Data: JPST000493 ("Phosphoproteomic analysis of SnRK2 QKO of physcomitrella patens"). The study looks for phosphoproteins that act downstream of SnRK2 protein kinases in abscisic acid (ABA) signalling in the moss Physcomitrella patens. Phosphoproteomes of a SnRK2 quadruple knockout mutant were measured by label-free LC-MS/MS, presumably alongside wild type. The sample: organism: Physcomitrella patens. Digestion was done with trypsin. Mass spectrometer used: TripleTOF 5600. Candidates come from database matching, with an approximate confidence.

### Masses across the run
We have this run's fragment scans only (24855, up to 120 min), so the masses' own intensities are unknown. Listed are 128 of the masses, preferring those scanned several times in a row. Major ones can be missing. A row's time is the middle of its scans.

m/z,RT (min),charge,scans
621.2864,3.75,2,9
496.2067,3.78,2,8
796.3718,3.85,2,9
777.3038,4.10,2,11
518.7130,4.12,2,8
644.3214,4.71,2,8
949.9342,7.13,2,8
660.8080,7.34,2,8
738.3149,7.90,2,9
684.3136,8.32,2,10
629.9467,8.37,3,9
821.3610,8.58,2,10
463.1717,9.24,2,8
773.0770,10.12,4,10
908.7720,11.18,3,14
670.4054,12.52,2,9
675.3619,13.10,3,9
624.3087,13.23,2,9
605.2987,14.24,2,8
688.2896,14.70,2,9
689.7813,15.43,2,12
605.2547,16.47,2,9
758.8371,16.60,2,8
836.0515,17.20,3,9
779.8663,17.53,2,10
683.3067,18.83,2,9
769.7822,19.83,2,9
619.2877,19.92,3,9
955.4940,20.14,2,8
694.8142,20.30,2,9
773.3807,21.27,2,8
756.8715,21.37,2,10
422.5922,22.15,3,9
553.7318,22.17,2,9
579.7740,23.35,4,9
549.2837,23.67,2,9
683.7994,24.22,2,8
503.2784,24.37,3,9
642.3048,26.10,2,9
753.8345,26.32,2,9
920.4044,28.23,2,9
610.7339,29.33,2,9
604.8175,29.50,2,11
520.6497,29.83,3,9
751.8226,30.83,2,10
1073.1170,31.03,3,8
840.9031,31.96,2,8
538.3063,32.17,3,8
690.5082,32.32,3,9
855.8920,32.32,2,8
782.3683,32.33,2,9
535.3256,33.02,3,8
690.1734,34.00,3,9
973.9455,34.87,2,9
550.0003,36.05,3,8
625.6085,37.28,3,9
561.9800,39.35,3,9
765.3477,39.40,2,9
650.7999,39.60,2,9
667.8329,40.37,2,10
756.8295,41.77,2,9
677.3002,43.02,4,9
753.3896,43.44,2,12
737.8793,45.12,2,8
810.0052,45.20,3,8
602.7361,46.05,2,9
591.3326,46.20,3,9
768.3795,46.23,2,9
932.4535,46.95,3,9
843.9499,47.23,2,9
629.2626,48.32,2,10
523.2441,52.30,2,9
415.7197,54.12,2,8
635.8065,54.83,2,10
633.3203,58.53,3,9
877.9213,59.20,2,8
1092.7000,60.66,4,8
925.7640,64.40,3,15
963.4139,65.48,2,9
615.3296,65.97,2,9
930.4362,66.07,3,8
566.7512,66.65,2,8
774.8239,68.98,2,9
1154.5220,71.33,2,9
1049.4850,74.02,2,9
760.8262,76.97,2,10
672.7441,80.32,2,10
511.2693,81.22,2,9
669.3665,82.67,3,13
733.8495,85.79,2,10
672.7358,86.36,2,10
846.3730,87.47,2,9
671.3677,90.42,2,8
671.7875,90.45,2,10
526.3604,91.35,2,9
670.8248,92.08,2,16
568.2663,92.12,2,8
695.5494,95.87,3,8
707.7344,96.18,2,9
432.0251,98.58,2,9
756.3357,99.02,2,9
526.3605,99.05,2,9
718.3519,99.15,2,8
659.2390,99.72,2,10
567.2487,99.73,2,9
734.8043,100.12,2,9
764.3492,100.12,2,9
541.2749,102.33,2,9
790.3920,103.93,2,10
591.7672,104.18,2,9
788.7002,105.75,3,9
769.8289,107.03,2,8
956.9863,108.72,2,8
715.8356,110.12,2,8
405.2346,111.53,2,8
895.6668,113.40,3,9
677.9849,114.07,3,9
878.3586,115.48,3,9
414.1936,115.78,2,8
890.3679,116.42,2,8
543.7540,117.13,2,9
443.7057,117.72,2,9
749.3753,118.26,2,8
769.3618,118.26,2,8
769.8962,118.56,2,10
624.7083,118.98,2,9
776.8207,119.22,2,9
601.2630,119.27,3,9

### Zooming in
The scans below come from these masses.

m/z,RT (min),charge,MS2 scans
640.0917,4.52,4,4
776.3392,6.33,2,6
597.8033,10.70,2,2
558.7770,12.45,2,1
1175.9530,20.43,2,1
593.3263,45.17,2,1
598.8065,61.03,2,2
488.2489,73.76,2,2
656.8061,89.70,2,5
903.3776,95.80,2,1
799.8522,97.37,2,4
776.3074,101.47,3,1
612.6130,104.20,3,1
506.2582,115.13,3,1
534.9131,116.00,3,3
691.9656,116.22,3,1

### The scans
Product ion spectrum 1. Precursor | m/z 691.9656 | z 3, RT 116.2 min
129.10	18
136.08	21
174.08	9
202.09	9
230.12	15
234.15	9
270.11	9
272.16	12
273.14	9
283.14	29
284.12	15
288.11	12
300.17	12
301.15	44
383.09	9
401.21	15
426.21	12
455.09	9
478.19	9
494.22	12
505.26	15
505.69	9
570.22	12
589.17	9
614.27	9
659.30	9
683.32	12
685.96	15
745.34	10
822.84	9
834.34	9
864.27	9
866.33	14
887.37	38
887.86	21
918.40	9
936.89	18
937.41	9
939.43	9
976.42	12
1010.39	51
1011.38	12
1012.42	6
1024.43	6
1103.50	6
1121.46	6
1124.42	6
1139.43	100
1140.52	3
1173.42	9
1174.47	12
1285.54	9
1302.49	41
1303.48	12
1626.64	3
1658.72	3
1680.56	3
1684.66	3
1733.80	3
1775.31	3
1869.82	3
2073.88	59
Peak assignments:
1139.43 y7
2073.88 prec
301.15 b3
1302.49 y8
887.37 y13++
283.14 b3-H2O
136.08 immonium Y
129.10 y1-H2O
936.89 y14++
284.12 b3-NH3
401.21 TGEL internal
505.26 y4
685.96 prec-H2O+++
570.22 y7++
202.09 b2
659.30 b7
1684.66 y12-H2O
Leading candidate: NSVATGELYPC[+305.0682]ETQEK
Conf.: 0.40

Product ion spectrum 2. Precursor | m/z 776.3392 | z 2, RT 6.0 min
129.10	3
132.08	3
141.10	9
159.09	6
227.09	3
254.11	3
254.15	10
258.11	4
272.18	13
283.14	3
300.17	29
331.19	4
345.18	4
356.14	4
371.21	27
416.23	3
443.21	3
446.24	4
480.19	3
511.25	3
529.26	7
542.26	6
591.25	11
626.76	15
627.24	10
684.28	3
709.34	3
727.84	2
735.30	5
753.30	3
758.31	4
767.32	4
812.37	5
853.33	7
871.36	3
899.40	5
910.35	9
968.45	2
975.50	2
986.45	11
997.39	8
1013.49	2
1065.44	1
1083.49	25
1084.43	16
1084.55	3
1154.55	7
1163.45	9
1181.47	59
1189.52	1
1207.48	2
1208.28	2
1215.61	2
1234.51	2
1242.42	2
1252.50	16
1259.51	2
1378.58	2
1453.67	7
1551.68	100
Peak assignments:
1551.68 prec
1181.47 y11
300.17 b2
371.21 b3
1083.49 y11-H3PO4
1252.50 y12
1084.43 y10
626.76 y12++
272.18 a2
591.25 y11++
986.45 y10-H3PO4
627.24 y5
910.35 y8
1163.45 y11-H2O
997.39 y9
529.26 y5-H3PO4
853.33 y7
1154.55 y12-H3PO4
159.09 immonium W
899.40 y9-H3PO4
812.37 y8-H3PO4
767.32 prec-H2O++
480.19 y4-H2O
1234.51 y12-H2O
Leading candidate: LWAPSSGPEES[+79.9663]PSK
Conf.: 0.55
Other contenders: LWAPSSGPEESPS[+79.9663]K, probability 0.45
These differ only in where the modification sits.

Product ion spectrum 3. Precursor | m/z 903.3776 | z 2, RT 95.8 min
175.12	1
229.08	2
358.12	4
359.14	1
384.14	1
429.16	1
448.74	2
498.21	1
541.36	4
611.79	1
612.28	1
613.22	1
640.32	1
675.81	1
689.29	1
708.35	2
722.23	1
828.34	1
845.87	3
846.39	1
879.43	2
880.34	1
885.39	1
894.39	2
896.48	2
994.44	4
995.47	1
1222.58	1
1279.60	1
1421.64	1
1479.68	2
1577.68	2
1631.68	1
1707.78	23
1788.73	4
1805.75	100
Peak assignments:
1805.75 prec
541.36 y4
358.12 b3
994.44 y8
708.35 y5
1479.68 y14-H3PO4
894.39 prec-H2O++
1577.68 y14
229.08 b2
448.74 y8-H3PO4++
896.48 y8-H3PO4
640.32 y12-H3PO4++
689.29 y12++
175.12 y1
429.16 b4
611.79 y11-H3PO4++
1222.58 y11-H3PO4
1279.60 y12-H3PO4
Leading candidate: [+42.0106]-ADEAGPNDNGDS[+79.9663]PRLR
Conf.: 0.99

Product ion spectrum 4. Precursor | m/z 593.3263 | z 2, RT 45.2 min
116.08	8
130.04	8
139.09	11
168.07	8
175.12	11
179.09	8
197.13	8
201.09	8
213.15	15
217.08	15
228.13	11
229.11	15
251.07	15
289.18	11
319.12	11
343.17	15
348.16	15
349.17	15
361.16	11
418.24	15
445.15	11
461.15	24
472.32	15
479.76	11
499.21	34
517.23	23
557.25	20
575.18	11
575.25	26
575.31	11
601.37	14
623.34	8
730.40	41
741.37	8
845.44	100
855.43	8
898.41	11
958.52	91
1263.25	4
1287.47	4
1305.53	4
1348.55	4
Peak assignments:
845.44 y7
958.52 y8
730.40 y6
472.32 y4
601.37 y5
175.12 y1
228.13 b3
479.76 y8++
201.09 EA internal
Leading candidate: GAVIDEEALLR
Conf.: 0.99

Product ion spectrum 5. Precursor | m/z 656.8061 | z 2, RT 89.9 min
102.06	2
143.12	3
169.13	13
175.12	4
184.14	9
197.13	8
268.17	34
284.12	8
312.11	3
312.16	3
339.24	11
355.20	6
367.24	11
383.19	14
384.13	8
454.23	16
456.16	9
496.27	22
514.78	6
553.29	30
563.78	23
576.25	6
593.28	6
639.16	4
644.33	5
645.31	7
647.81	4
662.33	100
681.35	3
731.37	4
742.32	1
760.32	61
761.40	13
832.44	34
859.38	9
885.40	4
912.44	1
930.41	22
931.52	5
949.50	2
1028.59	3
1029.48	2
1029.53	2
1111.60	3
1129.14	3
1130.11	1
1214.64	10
Peak assignments:
662.33 y6-H3PO4
760.32 y6
832.44 y8-H3PO4
268.17 PVA internal
553.29 b6
563.78 y10++
930.41 y8
496.27 y4
454.23 b5
383.19 b4
761.40 y7-H3PO4
169.13 PV-CO internal
859.38 y7
197.13 PV internal
284.12 b3
514.78 y10-H3PO4++
355.20 a4
931.52 y9-H3PO4
175.12 y1
647.81 prec-H2O++
1029.48 y9
Leading candidate: ADPVAVPS[+79.9663]PSHR
Conf.: 0.98

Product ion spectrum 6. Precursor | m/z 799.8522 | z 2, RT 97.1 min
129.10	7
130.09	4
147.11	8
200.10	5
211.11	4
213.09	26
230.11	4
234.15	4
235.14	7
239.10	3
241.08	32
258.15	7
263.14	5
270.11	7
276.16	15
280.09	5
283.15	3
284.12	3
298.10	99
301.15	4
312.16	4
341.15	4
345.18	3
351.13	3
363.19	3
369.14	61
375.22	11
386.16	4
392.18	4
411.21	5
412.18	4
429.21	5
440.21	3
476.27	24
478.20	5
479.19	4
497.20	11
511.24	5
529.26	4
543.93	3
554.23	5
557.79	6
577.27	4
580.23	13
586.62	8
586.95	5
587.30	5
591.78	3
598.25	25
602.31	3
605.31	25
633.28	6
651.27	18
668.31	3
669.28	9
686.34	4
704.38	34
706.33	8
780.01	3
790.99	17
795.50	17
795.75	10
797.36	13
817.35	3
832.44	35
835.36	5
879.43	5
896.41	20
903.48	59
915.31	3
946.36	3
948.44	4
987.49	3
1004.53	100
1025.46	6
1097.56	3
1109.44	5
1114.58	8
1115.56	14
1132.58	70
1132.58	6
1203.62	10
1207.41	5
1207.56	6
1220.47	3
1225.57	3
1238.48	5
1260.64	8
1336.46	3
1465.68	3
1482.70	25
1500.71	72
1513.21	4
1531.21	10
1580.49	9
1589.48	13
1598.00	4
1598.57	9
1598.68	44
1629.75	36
Peak assignments:
903.48 y8
1598.68 prec
832.44 y7
704.38 y6
598.25 b7-H3PO4
605.31 y5
476.27 y4
896.41 b10-H3PO4
276.16 y2
1115.56 y10-H3PO4
497.20 b6-H2O
375.22 y3
669.28 b8-H3PO4
147.11 y1
258.15 y2-H2O
1025.46 b11-H3PO4
587.30 y5-H2O
386.16 b5
230.11 a3
1225.57 b13-H3PO4
Leading candidate: ADAGAQ[+0.9840]T[+79.9663]AQVETVEK
Conf.: 0.90

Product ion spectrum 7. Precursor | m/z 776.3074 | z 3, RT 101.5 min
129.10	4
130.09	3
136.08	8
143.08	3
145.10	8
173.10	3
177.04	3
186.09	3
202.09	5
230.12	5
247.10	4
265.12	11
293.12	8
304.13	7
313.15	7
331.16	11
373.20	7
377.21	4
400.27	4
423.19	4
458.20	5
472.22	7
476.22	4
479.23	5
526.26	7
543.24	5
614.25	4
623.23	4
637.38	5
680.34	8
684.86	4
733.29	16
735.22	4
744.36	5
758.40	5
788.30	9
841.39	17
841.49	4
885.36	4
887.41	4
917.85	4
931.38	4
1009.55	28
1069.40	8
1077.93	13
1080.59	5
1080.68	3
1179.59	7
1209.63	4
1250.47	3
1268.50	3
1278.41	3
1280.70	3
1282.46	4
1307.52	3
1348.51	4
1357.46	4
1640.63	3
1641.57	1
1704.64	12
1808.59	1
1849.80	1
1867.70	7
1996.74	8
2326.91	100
Peak assignments:
841.39 y8
1077.93 y16++
1704.64 y12
331.16 b4
680.34 y7-CH4SO
1996.74 y14
145.10 a2
1069.40 y16-NH3++
313.15 b4-H2O
230.12 b3
479.23 y5
476.22 b5-H2O
931.38 b8-H2O
1357.46 b9
1640.63 y12-CH4SO
Leading candidate: TAGTYEYYC[+305.0682]EPHQGAGM[+15.9949]K
Conf.: 0.40

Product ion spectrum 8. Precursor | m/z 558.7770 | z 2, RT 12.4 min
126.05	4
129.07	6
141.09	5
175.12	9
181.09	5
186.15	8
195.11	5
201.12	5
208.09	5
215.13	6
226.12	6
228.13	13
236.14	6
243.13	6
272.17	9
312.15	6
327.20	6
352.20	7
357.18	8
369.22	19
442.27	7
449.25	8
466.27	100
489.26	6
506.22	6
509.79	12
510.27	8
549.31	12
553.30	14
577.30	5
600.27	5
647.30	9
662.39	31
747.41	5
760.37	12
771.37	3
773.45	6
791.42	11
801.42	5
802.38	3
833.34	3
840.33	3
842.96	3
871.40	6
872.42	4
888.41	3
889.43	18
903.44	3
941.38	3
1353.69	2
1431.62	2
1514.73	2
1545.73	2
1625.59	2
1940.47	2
Peak assignments:
466.27 y4
662.39 y6-H3PO4
369.22 y3
889.43 y7
553.30 b6-H3PO4
228.13 b3
760.37 y6
509.79 prec-H3PO4++
549.31 y5-H3PO4
175.12 y1
647.30 y5
272.17 y2
449.25 y4-NH3
357.18 b4
352.20 y3-NH3
243.13 LE internal
871.40 y7-H2O
747.41 b8-H3PO4
Leading candidate: GGLELT[+79.9663]PPPR
Conf.: 0.99

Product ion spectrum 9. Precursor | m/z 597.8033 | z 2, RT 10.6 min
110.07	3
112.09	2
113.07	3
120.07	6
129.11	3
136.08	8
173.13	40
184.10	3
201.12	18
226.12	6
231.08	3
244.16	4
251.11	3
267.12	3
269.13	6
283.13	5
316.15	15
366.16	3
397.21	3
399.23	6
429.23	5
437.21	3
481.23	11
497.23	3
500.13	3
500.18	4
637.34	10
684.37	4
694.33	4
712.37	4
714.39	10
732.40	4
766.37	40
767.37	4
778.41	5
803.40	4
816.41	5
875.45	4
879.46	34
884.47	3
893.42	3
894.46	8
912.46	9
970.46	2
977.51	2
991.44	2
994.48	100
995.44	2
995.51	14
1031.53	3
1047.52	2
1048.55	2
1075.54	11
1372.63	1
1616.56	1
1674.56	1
Peak assignments:
994.48 y8
173.13 a2
766.37 y6
879.46 y7
201.12 b2
316.15 b3
481.23 y4
1075.54 b9
714.39 b6
912.46 b8
136.08 immonium Y
894.46 b8-H2O
120.07 y1
283.13 y2
429.23 b4
366.16 y3-H2O
397.21 b7-H2O++
112.09 immonium R-NH3
Leading candidate: SLDIERPTYT
Conf.: 0.99

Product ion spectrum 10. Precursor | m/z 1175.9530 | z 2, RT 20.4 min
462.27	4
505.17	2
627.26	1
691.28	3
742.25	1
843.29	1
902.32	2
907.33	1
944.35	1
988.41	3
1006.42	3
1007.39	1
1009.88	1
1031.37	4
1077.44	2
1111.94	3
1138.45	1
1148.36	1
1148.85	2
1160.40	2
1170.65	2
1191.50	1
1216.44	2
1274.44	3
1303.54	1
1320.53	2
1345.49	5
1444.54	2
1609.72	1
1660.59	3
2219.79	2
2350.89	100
Peak assignments:
2350.89 prec
1345.49 y10
1031.37 y7
1006.42 b10
691.28 b7
1274.44 y9
988.41 b10-H2O
505.17 b5
1077.44 b11
1320.53 b13
2219.79 b19
1160.40 y8
1444.54 y11
843.29 y5
944.35 y6
1191.50 b12
742.25 y4
907.33 b9
Leading candidate: GQM[+15.9949]GDSVSEVANESTTC[+305.0682]SDL
Conf.: 0.85

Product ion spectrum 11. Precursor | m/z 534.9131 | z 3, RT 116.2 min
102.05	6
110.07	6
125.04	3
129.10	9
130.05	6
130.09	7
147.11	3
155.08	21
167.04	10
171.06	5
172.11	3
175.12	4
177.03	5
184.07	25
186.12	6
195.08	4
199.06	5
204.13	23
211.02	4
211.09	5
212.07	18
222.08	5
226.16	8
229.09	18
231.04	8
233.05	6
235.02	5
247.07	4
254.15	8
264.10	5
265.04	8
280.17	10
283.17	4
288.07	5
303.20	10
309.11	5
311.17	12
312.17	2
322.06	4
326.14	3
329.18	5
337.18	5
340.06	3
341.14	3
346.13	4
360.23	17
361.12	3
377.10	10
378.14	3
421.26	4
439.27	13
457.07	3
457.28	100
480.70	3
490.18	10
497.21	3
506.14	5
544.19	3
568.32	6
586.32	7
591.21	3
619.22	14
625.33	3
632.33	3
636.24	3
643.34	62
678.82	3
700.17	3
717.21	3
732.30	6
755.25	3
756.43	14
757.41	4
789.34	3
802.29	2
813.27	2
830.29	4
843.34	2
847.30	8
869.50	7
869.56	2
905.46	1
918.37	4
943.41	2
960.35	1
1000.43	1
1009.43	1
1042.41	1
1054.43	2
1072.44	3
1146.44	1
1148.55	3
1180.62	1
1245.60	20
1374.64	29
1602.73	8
Peak assignments: no ion series assigned
Leading candidate: unknown

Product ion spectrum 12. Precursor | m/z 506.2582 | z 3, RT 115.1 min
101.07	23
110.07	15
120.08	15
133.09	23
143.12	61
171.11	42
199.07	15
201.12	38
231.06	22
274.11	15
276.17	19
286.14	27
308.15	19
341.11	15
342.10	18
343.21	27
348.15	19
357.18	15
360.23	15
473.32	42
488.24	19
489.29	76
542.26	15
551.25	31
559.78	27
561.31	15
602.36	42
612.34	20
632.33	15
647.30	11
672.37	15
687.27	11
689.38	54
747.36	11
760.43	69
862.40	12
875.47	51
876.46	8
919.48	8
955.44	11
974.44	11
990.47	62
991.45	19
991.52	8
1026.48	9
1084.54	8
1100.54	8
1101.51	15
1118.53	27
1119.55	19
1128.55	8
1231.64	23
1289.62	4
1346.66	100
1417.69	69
Peak assignments:
1346.66 y12
760.43 y7
1417.69 y13
990.47 y9
143.12 a2
689.38 y6
875.47 y8
171.11 b2
602.36 y5
473.32 y4
551.25 y10-NH3++
286.14 b3
343.21 y3-NH3
559.78 y10++
1118.53 y10
1231.64 y11
231.06 DD internal
357.18 DIQ internal
360.23 y3
672.37 y6-NH3
1101.51 y10-NH3
1100.54 y10-H2O
Leading candidate: VADIQDDASELRGK
Conf.: 0.99

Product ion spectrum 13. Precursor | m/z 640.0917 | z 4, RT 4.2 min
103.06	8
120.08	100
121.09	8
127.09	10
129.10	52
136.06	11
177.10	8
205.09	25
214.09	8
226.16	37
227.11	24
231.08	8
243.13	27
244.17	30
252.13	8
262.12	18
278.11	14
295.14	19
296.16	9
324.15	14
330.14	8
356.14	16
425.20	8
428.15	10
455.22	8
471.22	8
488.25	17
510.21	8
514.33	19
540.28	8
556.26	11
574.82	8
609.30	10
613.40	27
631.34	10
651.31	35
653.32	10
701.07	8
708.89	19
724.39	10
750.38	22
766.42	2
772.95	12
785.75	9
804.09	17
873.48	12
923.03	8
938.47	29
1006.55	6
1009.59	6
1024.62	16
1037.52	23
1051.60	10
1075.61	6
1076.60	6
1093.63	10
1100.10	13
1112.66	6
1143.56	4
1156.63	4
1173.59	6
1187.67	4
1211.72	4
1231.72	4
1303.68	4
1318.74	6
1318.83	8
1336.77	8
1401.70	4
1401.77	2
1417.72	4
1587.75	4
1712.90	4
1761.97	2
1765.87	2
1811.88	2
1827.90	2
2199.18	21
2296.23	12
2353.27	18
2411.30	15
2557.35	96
Peak assignments:
120.08 immonium F
2557.35 prec
129.10 y1-H2O
226.16 y2-H2O
244.17 y2
613.40 y6
205.09 b2
2199.18 y20
708.89 y13++
514.33 y5
262.12 b3
2353.27 y22
804.09 y23+++
1024.62 y10
324.15 PPE internal
1100.10 y20++
2296.23 y21
556.26 PEEVT internal
1093.63 y11-H3PO4
653.32 PPEEVT internal
177.10 a2
455.22 PEEV internal
574.82 y21++++
121.09 immonium F 13C
1173.59 y11-H2O
1827.90 b17-H2O
Leading candidate: FGGPPEEVTVKPKS[+79.9663]PQSVVAAKPK
Conf.: 0.90

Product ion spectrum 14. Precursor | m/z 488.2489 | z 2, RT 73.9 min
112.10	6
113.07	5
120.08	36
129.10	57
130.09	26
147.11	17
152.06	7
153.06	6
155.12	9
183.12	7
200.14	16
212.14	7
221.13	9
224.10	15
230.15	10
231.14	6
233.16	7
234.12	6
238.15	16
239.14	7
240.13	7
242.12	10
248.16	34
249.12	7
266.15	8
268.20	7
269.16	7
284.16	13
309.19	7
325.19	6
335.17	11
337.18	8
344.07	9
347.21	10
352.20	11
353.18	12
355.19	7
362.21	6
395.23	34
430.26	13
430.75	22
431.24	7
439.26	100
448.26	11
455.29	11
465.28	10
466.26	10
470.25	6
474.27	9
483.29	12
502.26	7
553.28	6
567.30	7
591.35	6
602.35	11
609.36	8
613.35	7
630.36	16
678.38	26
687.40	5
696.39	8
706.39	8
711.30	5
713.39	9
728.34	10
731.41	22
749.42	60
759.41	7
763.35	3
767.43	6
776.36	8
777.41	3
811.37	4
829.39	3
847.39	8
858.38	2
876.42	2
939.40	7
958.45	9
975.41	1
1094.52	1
Peak assignments:
439.26 prec-H3PO4++
749.42 y7-H3PO4
129.10 y1-H2O
120.08 immonium F
248.16 y2
395.23 y3
130.09 y1-NH3
678.38 y6-H3PO4
731.41 b7-H3PO4
147.11 y1
630.36 b6-H3PO4
200.14 b2
483.29 b5-H3PO4
728.34 b6
230.15 y2-H2O
776.36 y6
609.36 y5
847.39 y7
249.12 FT internal
183.12 b2-NH3
269.16 b3-H3PO4
362.21 TIF internal
591.35 y5-H2O
811.37 b7-H2O
829.39 b7
Leading candidate: KAS[+79.9663]TIFTK
Conf.: 0.85
Other contenders: KAST[+79.9663]IFTK, probability 0.10
These differ only in where the modification sits.

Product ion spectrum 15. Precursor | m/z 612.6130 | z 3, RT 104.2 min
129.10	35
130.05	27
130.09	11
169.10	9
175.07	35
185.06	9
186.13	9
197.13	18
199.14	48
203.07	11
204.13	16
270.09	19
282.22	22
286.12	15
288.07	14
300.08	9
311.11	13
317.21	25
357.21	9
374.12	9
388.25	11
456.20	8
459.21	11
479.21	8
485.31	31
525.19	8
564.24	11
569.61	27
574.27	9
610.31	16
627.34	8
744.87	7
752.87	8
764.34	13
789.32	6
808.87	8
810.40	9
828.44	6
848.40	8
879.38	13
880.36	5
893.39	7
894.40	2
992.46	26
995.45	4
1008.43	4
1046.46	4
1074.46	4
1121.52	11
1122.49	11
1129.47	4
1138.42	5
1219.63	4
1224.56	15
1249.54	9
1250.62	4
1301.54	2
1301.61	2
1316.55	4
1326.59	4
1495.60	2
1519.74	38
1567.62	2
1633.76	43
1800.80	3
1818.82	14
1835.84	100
Peak assignments:
1835.84 prec
1633.76 y13
1519.74 y12
129.10 y1-H2O
175.07 a2
485.31 y5
317.21 y3
204.13 y2
203.07 b2
130.09 y1-NH3
185.06 b2-H2O
300.08 b3-NH3
357.21 KLD internal
374.12 b4
574.27 y14+++
810.40 b8-H2O
808.87 y13-NH3++
893.39 y6
828.44 b8
Leading candidate: DSNGNVKLDC[+305.0682]PAIGK
Conf.: 0.90

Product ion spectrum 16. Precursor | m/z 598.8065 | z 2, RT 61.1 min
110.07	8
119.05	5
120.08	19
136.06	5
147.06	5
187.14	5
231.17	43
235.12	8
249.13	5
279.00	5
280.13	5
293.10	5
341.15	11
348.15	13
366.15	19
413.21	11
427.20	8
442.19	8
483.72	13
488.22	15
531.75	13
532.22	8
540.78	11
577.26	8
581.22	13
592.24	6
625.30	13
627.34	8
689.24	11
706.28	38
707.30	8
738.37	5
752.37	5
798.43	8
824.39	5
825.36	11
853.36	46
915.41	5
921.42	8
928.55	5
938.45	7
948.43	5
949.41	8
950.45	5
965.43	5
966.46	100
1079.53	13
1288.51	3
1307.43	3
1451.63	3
Peak assignments:
966.46 b8
853.36 b7
231.17 y2
706.28 b6
366.15 b3
1079.53 b9
483.72 b8++
531.75 b9-NH3++
825.36 a7
110.07 immonium H
235.12 HP internal
949.41 b8-NH3
948.43 b8-H2O
Leading candidate: NNHPNEFLLV
Conf.: 0.98

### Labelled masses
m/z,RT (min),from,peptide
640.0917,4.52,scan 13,FGGPPEEVTVKPKS[+79.9663]PQSVVAAKPK
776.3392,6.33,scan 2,LWAPSSGPEES[+79.9663]PSK (site uncertain)
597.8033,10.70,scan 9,SLDIERPTYT
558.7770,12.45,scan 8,GGLELT[+79.9663]PPPR
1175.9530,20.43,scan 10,GQM[+15.9949]GDSVSEVANESTTC[+305.0682]SDL
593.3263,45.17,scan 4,GAVIDEEALLR
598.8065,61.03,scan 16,NNHPNEFLLV
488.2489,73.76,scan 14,KAS[+79.9663]TIFTK (site uncertain)
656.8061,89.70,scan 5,ADPVAVPS[+79.9663]PSHR
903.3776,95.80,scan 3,[+42.0106]-ADEAGPNDNGDS[+79.9663]PRLR
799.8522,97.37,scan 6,ADAGAQ[+0.9840]T[+79.9663]AQVETVEK
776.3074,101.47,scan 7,TAGTYEYYC[+305.0682]EPHQGAGM[+15.9949]K (only a guess)
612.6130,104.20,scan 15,DSNGNVKLDC[+305.0682]PAIGK
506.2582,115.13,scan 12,VADIQDDASELRGK
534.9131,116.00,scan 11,unknown
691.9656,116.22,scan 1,NSVATGELYPC[+305.0682]ETQEK (only a guess)